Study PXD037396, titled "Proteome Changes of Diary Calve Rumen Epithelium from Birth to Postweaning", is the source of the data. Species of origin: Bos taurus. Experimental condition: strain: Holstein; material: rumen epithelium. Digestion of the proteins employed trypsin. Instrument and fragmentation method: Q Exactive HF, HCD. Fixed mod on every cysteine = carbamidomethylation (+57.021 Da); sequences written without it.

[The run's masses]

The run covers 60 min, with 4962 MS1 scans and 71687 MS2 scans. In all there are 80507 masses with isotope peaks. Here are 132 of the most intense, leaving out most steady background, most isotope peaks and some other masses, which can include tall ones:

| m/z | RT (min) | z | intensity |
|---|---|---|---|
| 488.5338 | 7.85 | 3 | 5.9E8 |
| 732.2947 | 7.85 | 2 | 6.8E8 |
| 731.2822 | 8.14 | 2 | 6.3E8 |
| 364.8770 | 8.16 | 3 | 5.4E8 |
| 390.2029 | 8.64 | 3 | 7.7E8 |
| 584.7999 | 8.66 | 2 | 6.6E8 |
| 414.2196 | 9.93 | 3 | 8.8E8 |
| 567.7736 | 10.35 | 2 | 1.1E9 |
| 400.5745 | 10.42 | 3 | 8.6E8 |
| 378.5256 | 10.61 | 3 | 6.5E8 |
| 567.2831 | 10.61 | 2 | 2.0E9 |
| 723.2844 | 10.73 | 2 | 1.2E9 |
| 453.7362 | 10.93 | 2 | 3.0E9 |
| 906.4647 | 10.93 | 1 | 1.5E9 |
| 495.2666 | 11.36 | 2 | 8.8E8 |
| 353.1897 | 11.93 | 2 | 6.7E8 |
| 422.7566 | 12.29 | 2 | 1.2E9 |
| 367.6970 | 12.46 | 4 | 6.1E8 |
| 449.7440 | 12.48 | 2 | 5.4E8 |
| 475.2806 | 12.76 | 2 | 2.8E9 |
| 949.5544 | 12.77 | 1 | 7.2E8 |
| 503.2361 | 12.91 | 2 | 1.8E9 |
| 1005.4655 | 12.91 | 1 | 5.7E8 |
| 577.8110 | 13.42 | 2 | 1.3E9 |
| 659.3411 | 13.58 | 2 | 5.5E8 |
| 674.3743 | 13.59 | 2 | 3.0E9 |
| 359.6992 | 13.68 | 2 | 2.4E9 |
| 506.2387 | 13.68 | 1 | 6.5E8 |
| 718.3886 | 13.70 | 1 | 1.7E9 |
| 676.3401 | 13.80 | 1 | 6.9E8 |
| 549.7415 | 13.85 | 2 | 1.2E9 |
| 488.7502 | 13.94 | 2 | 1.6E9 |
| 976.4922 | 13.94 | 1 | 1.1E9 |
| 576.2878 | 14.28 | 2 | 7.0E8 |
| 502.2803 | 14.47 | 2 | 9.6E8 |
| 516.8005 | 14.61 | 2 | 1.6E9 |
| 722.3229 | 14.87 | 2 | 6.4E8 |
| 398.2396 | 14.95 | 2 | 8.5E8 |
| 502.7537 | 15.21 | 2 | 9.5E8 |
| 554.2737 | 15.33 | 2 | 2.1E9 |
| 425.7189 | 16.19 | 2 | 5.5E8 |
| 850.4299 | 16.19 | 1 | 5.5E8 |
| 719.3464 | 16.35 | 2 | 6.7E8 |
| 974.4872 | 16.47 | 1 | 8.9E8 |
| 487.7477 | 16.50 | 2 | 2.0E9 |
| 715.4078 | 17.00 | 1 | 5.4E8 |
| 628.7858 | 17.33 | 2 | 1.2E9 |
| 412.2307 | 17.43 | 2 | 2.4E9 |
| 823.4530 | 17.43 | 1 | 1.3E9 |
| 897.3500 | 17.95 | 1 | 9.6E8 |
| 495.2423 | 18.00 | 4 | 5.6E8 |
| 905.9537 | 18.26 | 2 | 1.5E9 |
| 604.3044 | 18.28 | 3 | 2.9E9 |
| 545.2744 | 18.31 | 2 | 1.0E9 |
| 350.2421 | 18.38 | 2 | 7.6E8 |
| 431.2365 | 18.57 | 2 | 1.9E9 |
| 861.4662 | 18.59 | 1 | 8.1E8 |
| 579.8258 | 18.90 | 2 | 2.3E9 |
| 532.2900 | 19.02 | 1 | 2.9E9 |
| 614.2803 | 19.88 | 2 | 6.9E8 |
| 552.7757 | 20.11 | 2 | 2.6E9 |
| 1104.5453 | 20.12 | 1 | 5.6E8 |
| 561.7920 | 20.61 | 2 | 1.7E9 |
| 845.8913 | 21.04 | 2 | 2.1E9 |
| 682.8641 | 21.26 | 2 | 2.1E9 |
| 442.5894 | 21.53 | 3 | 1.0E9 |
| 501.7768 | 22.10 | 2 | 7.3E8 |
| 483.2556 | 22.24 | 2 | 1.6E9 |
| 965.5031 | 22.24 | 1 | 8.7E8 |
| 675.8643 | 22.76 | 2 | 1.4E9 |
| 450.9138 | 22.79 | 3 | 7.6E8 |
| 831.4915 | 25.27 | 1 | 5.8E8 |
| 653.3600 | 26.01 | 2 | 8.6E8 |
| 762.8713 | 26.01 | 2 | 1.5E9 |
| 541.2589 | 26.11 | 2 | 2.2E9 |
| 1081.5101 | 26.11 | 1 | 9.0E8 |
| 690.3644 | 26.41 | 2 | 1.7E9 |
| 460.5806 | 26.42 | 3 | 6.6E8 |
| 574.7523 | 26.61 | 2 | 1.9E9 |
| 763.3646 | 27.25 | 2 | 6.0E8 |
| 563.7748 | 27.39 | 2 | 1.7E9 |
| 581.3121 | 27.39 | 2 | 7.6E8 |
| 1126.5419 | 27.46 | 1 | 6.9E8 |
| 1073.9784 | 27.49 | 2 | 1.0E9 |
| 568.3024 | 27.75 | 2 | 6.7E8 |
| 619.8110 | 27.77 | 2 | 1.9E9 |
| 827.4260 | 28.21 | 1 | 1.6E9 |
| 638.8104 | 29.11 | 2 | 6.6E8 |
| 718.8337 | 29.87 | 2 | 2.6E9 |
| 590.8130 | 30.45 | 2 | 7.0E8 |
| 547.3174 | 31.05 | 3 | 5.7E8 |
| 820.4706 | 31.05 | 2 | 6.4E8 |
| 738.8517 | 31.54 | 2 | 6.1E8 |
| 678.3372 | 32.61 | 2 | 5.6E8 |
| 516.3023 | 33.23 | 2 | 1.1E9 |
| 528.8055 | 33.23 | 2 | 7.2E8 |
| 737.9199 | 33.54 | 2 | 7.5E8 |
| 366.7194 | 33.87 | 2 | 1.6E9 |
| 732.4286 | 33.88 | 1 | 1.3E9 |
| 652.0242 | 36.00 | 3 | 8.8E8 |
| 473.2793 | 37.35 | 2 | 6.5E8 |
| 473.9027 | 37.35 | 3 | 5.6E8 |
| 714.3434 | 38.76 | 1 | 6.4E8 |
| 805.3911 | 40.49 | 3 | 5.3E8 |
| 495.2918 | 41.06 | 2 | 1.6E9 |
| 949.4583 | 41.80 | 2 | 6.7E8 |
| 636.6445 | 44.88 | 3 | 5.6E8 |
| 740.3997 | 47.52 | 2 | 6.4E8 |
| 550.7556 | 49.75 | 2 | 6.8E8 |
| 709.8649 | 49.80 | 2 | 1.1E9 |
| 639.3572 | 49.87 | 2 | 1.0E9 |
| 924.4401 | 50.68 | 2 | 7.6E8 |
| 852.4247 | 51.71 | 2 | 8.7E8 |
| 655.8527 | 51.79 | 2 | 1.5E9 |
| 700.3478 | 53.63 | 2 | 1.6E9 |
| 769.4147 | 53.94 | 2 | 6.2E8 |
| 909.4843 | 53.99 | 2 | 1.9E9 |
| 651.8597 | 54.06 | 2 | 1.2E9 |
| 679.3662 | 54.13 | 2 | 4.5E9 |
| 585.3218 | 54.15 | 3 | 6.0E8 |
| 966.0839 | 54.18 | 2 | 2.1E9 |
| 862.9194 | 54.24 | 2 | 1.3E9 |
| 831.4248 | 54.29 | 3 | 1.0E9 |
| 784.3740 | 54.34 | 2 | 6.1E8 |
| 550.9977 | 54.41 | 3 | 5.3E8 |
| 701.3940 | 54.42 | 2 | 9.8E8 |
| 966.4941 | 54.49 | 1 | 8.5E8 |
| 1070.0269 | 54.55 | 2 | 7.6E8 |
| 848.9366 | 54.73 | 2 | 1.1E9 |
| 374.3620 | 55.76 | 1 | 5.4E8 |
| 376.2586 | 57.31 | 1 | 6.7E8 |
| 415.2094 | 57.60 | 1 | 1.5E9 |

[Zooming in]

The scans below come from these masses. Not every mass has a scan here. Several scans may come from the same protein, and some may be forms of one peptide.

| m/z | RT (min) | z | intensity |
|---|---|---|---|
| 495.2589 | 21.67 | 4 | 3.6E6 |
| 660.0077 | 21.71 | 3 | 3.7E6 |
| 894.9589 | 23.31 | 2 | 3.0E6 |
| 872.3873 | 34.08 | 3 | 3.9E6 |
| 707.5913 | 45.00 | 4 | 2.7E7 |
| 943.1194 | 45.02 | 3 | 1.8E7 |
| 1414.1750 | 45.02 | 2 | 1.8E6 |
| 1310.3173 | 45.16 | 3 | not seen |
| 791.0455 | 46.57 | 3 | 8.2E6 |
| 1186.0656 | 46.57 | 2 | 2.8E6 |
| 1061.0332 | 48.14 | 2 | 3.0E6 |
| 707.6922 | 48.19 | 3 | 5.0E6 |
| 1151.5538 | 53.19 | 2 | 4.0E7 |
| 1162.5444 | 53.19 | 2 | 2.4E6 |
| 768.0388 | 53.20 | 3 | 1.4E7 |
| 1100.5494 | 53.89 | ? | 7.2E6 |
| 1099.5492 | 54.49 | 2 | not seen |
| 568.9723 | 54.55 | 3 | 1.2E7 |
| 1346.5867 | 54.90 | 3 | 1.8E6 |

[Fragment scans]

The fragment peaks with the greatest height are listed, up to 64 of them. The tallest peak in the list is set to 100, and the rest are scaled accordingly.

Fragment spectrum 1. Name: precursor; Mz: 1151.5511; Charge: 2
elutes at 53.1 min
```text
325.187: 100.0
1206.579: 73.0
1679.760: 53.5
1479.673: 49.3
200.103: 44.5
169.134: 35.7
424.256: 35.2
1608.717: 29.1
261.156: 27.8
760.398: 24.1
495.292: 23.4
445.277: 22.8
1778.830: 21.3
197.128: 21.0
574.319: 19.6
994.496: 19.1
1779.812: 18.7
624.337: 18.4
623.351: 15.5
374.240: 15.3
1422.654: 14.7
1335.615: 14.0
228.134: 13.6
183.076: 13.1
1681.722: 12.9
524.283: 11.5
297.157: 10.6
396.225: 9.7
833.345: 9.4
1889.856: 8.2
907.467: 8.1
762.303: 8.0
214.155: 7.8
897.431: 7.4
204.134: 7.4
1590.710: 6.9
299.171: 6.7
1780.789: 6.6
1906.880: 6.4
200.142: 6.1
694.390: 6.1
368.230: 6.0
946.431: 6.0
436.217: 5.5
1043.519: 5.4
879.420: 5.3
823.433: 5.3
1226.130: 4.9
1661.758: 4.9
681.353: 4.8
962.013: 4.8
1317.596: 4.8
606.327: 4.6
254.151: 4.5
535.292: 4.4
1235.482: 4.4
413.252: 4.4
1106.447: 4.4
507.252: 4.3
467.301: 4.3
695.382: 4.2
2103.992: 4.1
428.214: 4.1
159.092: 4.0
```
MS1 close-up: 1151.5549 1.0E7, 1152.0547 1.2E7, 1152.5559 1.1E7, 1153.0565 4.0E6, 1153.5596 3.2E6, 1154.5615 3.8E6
Assigned peaks: 159.092: immonium W; 169.134: internal-PV-28; 183.076: b2-17; 197.128: internal-PV; 200.103: b2; 204.134: y2; 228.134: internal-VQ; 261.156: y3; 297.157: b3; 299.171: internal-QVA; 325.187: internal-QPV; 368.230: a4; 374.240: y4; 396.225: b4; 424.256: internal-PVQV; 428.214: internal-QVAE; 445.277: y5; 495.292: internal-PVQVA; 507.252: b5-17; 524.283: b5; 574.319: y6; 606.327: b6-17; 623.351: b6; 624.337: internal-PVQVAE; 694.390: b7; 760.398: y7; 823.433: b8; 907.467: y8; 994.496: y9; 1206.579: y11; 1335.615: y12; 1422.654: y13; 1479.673: y14; 1590.710: y15-18; 1608.717: y15; 1661.758: y16-18; 1679.760: y16; 1778.830: y17; 1889.856: y18-17; 1906.880: y18
Proposed peptides:
* AQPVQVAEGSEPDSFWEALGGK (0.99)

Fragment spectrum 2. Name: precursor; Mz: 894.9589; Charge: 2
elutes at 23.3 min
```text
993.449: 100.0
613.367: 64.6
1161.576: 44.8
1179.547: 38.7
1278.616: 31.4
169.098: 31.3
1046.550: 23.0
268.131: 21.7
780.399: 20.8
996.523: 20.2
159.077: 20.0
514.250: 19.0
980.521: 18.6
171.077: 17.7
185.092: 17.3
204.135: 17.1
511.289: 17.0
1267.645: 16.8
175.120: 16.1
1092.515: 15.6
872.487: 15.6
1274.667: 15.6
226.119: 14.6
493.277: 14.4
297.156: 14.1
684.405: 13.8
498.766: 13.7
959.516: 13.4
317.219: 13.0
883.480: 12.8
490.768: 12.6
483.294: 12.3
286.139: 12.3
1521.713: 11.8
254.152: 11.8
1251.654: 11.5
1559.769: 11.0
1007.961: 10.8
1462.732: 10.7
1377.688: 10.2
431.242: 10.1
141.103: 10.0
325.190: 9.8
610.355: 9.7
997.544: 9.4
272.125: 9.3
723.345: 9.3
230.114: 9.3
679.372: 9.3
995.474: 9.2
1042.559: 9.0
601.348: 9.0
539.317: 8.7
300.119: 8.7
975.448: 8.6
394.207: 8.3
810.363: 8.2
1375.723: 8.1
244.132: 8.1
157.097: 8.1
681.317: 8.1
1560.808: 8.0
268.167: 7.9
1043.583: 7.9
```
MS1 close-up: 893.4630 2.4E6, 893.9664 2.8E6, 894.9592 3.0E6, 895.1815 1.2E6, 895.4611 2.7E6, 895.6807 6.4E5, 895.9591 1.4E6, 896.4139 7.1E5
Assigned peaks: 141.103: a2; 169.098: b2; 244.132: y2-18; 254.152: internal-PVG; 268.167: b3; 325.190: b4; 394.207: b5-18; 483.294: a6; 493.277: b6-18; 511.289: b6; 539.317: internal-PVGSVV; 610.355: b7; 679.372: b8-18; 975.448: y10-18; 993.449: y10; 1092.515: y11; 1179.547: y12; 1278.616: y13; 1377.688: y14
Proposed peptides:
* APVGSVVSVPSQSSASSDK (0.99)
Probably mixed in: SAAPSTLDSSSTAPAQLGK, charge 2, m/z 894.95; its peaks: 159.077: b2; 204.135: y2; 230.114: b3; 317.219: y3; 613.367: y6; 684.405: y7; 872.487: y9; 959.516: y10; 1046.550: y11; 1161.576: y12; 1274.667: y13; 1462.732: y15

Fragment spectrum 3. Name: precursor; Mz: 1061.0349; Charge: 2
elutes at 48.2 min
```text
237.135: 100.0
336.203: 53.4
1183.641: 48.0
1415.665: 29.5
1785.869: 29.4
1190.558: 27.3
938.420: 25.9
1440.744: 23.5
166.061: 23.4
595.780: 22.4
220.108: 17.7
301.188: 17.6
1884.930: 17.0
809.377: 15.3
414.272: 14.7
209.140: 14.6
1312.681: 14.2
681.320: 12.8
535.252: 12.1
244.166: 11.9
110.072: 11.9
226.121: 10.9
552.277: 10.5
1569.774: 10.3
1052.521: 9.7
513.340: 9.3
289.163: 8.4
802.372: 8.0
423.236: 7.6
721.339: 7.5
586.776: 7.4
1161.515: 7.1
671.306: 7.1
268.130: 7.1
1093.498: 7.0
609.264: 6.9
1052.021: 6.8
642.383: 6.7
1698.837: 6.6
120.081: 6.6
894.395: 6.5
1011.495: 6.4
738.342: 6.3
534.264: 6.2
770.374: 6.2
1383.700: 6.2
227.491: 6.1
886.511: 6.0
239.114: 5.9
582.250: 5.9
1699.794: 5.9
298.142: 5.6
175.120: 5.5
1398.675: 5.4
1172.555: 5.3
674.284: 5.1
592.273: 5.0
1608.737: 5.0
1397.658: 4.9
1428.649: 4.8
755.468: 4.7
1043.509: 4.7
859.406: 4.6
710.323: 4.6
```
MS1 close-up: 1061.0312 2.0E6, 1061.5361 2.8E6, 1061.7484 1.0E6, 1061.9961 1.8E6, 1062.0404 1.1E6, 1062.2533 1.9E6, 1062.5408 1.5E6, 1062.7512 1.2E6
Assigned peaks: 110.072: immonium H; 209.140: a2; 237.135: b2; 244.166: y2; 298.142: internal-AEP; 301.188: y3; 336.203: b3; 414.272: y4; 423.236: b4; 513.340: y5; 534.264: b5-18; 552.277: b5; 642.383: y6; 671.306: internal-PEAMLE; 681.320: b6; 738.342: b7; 755.468: y7; 809.377: b8; 886.511: y8; 938.420: b9; 1011.495: y19^2; 1052.021: precursor-18^2; 1052.521: precursor-17^2; 1183.641: y11; 1312.681: y12; 1440.744: y14; 1569.774: y15; 1608.737: b15; 1698.837: y16; 1785.869: y17; 1884.930: y18
Proposed peptides:
* VHVSEEGAEPEAMLEVLGPK (0.99)

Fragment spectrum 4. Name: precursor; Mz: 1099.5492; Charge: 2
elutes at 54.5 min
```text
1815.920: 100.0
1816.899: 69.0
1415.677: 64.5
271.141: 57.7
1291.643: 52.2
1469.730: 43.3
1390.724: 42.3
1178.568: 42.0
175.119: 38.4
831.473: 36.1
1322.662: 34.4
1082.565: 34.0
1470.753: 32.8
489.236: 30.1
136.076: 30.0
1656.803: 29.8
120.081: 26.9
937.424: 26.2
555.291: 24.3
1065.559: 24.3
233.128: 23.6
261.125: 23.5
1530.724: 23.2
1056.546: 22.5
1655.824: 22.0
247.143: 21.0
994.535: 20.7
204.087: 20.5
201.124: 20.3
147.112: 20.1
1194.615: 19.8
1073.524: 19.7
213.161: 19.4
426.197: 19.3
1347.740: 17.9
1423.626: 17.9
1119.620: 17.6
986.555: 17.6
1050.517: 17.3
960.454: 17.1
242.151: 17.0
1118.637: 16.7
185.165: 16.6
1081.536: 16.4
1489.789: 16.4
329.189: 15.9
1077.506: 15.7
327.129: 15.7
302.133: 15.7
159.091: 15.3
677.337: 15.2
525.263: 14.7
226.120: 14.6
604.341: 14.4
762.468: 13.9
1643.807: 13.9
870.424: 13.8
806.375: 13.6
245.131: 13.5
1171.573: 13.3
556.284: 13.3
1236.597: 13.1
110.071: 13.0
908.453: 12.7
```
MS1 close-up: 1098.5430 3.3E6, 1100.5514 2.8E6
Assigned peaks: 120.081: immonium F; 136.076: immonium Y; 159.091: immonium W; 175.119: y1; 302.133: b3; 525.263: b5-18; 604.341: y5; 831.473: y8; 994.535: y9; 1065.559: y10; 1194.615: y11; 1322.662: y12; 1469.730: y13; 1655.824: y14
Proposed peptides:
* VSDIQWFQEAYGAVTQTVR (0.99)

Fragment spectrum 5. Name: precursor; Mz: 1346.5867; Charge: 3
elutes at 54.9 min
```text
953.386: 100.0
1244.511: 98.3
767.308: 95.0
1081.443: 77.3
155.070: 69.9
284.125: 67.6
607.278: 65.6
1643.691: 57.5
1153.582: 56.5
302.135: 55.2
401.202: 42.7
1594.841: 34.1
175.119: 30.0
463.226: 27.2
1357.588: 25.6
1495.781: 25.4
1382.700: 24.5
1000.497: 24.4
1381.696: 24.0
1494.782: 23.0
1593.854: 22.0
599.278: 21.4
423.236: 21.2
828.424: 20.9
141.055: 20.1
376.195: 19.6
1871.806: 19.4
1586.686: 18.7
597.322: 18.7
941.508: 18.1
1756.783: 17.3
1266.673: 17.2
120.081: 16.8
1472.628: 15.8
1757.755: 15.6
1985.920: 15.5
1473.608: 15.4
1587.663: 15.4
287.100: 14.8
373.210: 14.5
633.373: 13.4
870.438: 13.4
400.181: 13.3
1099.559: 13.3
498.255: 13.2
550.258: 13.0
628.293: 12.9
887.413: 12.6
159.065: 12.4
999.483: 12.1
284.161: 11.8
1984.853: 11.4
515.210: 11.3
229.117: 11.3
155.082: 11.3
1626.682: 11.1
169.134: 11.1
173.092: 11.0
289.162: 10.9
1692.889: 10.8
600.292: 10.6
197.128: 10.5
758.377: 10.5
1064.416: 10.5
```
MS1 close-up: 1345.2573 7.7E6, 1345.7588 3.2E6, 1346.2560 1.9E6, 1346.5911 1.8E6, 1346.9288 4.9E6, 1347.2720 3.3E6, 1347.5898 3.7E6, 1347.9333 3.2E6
Assigned peaks: 120.081: immonium F; 155.082: b2-18; 169.134: internal-VP-28; 173.092: b2; 175.119: y1; 197.128: internal-VP; 229.117: internal-EV; 284.125: b3-18; 284.161: internal-PVS; 287.100: internal-NGD; 289.162: y2; 302.135: b3; 373.210: a4; 376.195: y3; 400.181: internal-DLGN; 401.202: b4; 463.226: y4; 498.255: b5; 550.258: y5; 597.322: b6; 599.278: internal-PVSWE; 607.278: y6; 767.308: y7; 870.438: b8; 953.386: y8; 999.483: b9; 1064.416: y9-17; 1081.443: y9; 1244.511: y10; 1357.588: y11; 1472.628: y12; 1586.686: y13; 1626.682: y14-17; 1643.691: y14; 1756.783: y15; 1871.806: y16; 1984.853: y17
Proposed peptides:
* ATEVPVSWESFNNGDCFILDLGNDIYQWCGSSSNR (0.90)

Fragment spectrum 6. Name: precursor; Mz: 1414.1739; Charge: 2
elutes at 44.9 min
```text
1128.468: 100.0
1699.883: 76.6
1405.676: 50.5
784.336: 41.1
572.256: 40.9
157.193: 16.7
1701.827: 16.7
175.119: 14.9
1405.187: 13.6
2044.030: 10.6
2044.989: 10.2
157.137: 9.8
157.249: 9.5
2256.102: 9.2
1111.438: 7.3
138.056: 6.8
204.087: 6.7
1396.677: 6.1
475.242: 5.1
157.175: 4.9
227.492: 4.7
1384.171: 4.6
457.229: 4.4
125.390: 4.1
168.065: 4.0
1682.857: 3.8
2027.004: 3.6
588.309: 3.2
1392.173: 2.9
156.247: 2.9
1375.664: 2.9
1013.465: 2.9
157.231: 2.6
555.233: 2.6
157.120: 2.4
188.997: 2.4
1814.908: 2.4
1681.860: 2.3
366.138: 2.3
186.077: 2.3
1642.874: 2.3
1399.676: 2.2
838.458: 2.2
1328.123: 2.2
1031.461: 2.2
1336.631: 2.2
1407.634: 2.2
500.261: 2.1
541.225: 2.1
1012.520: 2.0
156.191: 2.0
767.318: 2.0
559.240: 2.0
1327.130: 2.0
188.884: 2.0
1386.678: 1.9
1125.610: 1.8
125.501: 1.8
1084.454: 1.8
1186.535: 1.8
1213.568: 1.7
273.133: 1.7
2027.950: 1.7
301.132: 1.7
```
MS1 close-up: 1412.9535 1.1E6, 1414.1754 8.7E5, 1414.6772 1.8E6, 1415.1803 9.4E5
Assigned peaks: 175.119: y1; 273.133: a2; 301.132: b2; 457.229: b3; 555.233: b4-17; 572.256: b4; 588.309: y5; 767.318: b6-17; 784.336: b6; 838.458: y7; 1012.520: y9; 1111.438: b9-17; 1125.610: y10; 1128.468: b9; 1327.130: b24^2; 1405.187: precursor-18^2; 1405.676: precursor-17^2; 1642.874: y15; 1681.860: y16-18; 1682.857: y16-17; 1699.883: y16; 1814.908: y17; 2027.004: y19-17; 2044.030: y19; 2256.102: y21
Proposed peptides:
* NWRDPDQTDGPGLSYLSSHIANVER (0.99)

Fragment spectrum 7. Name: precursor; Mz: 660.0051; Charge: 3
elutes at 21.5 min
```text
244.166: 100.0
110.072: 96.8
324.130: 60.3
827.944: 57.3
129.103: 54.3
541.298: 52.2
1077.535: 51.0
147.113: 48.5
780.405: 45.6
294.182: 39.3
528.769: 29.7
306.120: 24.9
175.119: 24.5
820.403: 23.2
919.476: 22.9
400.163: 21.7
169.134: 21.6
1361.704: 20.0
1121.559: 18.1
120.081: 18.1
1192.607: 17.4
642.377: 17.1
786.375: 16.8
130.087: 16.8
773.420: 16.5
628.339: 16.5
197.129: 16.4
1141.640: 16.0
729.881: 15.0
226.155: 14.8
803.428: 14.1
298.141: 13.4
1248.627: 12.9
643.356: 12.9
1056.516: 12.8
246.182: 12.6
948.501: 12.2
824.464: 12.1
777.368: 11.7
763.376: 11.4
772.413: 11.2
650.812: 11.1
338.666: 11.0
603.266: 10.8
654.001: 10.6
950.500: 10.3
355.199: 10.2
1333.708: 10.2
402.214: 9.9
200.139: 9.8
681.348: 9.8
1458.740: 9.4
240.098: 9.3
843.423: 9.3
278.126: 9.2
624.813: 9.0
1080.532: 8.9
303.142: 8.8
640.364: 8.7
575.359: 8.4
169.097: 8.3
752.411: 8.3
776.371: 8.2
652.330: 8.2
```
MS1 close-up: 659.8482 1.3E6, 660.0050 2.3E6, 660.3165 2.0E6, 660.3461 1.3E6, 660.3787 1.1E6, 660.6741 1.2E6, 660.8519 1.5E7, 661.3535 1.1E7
Assigned peaks: 110.072: immonium H; 120.081: immonium F; 129.103: y1-18; 130.087: y1-17; 147.113: y1; 294.182: y2; 298.141: internal-EPA; 306.120: b3-18; 324.130: b3; 575.359: y5; 654.001: precursor-18^3; 729.881: y13^2; 777.368: b15-18^2; 786.375: b15^2; 827.944: y15^2; 1141.640: y10
Proposed peptides:
* EGHPVTSEPSRPEPAIFK (0.90)

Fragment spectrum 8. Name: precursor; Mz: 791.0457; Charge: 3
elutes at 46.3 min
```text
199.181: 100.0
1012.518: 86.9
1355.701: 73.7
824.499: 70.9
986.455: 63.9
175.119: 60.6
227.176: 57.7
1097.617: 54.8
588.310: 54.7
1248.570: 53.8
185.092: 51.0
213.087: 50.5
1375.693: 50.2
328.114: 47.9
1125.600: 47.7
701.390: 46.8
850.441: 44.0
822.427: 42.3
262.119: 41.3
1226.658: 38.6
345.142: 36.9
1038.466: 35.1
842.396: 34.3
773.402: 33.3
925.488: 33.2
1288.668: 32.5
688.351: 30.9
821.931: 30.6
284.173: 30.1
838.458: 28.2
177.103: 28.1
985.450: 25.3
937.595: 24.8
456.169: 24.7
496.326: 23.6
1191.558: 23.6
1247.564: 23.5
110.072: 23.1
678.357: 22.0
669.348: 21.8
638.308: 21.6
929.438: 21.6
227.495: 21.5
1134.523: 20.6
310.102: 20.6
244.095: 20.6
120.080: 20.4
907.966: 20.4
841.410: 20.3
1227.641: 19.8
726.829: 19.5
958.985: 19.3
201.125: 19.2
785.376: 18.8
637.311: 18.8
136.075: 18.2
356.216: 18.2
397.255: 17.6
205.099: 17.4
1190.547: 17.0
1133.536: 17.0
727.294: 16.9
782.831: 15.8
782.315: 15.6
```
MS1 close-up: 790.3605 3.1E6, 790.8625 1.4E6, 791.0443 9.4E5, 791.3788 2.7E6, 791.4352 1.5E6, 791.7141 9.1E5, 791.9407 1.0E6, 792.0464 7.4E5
Compared with scan 6, the neutral mass is about 456.22 Da lighter. The peaks in common include that scan's y1, y5, y7, y9 and y10. Moved by the same mass: scan 6's b6 to 328.114 (b3 here).
Assigned peaks: 110.072: immonium H; 136.075: immonium Y; 175.119: y1; 185.092: a2; 213.087: b2; 310.102: b3-18; 328.114: b3; 345.142: internal-DQT; 456.169: b4; 588.310: y5; 688.351: y12^2; 701.390: y6; 773.402: y14^2; 785.376: precursor-17^3; 821.931: y15^2; 822.427: y15^2 isotope; 838.458: y7; 850.441: y16^2; 907.966: y17^2; 925.488: y8; 1012.518: y9; 1125.600: y10; 1288.668: y11; 1375.693: y12
Proposed peptides:
* DPDQTDGPGLSYLSSHIANVER (0.99)

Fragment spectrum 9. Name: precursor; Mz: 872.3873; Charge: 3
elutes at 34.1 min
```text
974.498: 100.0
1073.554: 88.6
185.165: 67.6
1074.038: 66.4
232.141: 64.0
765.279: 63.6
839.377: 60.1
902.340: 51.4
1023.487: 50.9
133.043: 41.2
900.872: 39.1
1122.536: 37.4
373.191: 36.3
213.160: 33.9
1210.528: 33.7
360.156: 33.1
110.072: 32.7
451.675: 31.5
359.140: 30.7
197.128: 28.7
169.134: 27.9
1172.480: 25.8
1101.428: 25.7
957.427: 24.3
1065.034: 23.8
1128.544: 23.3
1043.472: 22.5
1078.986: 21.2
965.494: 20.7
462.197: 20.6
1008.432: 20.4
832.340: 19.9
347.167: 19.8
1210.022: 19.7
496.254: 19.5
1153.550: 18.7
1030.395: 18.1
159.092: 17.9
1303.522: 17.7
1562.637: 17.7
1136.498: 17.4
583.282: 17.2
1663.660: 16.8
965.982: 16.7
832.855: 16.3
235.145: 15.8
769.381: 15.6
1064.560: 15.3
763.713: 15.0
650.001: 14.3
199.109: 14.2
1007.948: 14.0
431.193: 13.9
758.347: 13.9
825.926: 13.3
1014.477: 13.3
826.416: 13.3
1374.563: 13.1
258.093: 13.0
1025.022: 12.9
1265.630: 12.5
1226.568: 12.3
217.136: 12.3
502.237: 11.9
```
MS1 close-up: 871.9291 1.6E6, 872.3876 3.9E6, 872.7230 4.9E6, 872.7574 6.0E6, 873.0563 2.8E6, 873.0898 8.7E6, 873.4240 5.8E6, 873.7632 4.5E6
Assigned peaks: 110.072: immonium H; 169.134: a2; 197.128: b2; 232.141: y2; 347.167: y3; 360.156: internal-PFD; 431.193: internal-PFDA; 451.675: y8^2; 462.197: y4; 583.282: b6-18; 765.279: y7; 832.340: y16^2; 839.377: y24^3; 900.872: y17^2; 902.340: y8; 957.427: y18^2; 1007.948: y19^2; 1030.395: y9; 1043.472: y20^2; 1078.986: y21^2; 1101.428: y10; 1122.536: b11-18; 1136.498: y22^2; 1172.480: y11; 1210.022: y23^2; 1210.528: y23^2 isotope; 1303.522: y12; 1374.563: y13; 1562.637: y15; 1663.660: y16
Proposed peptides:
* VPFDAATLHTSTAMAAQHGMDDDGR (0.99)

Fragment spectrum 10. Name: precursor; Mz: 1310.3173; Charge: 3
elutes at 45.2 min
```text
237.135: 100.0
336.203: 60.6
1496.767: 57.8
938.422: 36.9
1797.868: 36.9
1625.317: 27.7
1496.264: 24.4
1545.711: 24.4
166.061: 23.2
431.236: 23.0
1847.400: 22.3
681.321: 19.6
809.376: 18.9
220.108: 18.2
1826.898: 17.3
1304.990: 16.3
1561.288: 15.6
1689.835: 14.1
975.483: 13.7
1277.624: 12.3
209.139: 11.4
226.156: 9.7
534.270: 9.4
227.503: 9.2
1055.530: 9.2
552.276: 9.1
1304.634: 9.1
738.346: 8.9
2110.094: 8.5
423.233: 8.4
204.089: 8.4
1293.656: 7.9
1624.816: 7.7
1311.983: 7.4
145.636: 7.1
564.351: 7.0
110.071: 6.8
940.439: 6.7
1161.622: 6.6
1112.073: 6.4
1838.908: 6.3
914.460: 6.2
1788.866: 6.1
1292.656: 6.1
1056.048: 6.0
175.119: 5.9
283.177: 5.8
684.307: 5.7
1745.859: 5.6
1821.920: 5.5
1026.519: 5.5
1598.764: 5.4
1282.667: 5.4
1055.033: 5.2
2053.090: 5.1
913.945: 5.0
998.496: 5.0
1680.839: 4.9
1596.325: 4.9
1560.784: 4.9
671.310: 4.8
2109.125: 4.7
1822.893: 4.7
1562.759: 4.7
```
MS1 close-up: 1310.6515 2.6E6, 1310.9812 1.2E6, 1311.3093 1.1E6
Against scan 3, this peptide measures about 1807.87 Da heavier. The peaks in common include scan 3's b2, b3, b4, b5, b6, b7, b8 and b9.
Assigned peaks: 110.071: immonium H; 175.119: y1; 209.139: a2; 226.156: internal-PK; 237.135: b2; 283.177: internal-GPK; 336.203: b3; 423.233: b4; 431.236: y4; 534.270: b5-18; 552.276: b5; 671.310: internal-PEAMLE; 681.321: b6; 738.346: b7; 809.376: b8; 913.945: y18^2; 938.422: b9; 975.483: y9; 1026.519: y20^2; 1055.033: y21^2; 1055.530: y21^2 isotope; 1304.634: precursor-17^3; 1496.264: y29^2; 1496.767: y29^2 isotope; 1545.711: y15; 1560.784: y30^2; 1561.288: y30^2 isotope; 1596.325: y31^2; 1624.816: y32^2; 1625.317: y32^2 isotope; 1680.839: y33-17^2; 1788.866: y35-17^2; 1826.898: y18
Proposed peptides:
* VHVSEEGAEPEAMLEVLGPKPALPAGTEDTAKEDAANR (0.90)

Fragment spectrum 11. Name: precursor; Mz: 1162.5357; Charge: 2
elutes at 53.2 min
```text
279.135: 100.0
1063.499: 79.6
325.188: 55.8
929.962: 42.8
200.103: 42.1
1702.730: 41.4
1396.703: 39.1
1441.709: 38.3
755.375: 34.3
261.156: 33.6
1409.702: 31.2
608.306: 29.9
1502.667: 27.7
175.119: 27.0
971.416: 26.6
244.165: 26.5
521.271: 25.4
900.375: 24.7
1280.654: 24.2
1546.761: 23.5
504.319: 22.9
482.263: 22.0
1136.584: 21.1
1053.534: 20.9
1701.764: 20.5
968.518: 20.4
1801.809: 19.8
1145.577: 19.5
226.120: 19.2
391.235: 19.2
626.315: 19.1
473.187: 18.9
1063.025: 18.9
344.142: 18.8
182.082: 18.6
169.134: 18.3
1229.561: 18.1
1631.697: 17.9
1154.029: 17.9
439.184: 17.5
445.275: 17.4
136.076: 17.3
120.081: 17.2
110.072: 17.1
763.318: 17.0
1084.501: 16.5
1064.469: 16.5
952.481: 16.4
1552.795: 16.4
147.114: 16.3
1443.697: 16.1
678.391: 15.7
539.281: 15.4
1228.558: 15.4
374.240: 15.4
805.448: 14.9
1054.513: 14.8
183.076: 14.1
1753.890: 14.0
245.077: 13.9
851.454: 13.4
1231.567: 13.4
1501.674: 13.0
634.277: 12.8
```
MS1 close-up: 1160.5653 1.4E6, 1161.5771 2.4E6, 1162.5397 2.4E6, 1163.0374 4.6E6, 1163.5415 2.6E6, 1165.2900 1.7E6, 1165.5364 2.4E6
Assigned peaks: 120.081: immonium F; 147.114: y1; 183.076: b2-17; 200.103: b2; 261.156: y3; 374.240: y4; 445.275: y5; 1154.029: precursor-17^2; 1228.558: y11; 1229.561: y11 isotope; 1501.674: y14; 1701.764: y16
Proposed peptides:
* AQPVQVAEGSEPDSFWEALGGK with a sodium ion in place of a proton (+21.982 Da) (unlocalised) (0.40)
* another sequence or form (0.60)

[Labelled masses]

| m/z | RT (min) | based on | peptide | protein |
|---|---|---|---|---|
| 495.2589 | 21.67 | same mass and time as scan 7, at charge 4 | EGHPVTSEPSRPEPAIFK | TST |
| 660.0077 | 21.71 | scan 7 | EGHPVTSEPSRPEPAIFK | TST |
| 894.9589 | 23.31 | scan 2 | APVGSVVSVPSQSSASSDK | AGFG1 |
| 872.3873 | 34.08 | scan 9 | VPFDAATLHTSTAMAAQHGMDDDGR | GSN |
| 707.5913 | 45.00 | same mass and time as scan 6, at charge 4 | NWRDPDQTDGPGLSYLSSHIANVER | GSN |
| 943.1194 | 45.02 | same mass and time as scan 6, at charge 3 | NWRDPDQTDGPGLSYLSSHIANVER | GSN |
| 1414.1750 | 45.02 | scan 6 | NWRDPDQTDGPGLSYLSSHIANVER | GSN |
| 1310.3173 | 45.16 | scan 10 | VHVSEEGAEPEAMLEVLGPKPALPAGTEDTAKEDAANR | GSN |
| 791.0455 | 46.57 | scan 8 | DPDQTDGPGLSYLSSHIANVER | GSN |
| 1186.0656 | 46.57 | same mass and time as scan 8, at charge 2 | DPDQTDGPGLSYLSSHIANVER | GSN |
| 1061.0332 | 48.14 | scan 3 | VHVSEEGAEPEAMLEVLGPK | GSN |
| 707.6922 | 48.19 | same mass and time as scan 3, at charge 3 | VHVSEEGAEPEAMLEVLGPK | GSN |
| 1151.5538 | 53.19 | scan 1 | AQPVQVAEGSEPDSFWEALGGK | GSN |
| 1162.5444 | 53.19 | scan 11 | AQPVQVAEGSEPDSFWEALGGK plus a sodium ion in place of a proton (+21.982 Da), site not determined (only a guess) | GSN, if the peptide is right |
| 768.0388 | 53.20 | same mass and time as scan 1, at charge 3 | AQPVQVAEGSEPDSFWEALGGK | GSN |
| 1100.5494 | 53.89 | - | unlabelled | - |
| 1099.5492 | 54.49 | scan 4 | VSDIQWFQEAYGAVTQTVR | PMVK |
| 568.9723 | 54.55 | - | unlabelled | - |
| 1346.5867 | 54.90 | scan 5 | ATEVPVSWESFNNGDCFILDLGNDIYQWCGSSSNR | GSN |

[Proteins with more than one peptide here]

- Scans 1, 3, 5, 6, 8, 9 and 10: 7 peptides of Gelsolin (GSN, Q3SX14). These scans cover residues 149-183, 207-244, 344-393 and 576-597 of its 731 residues. Scan 11 may belong here too.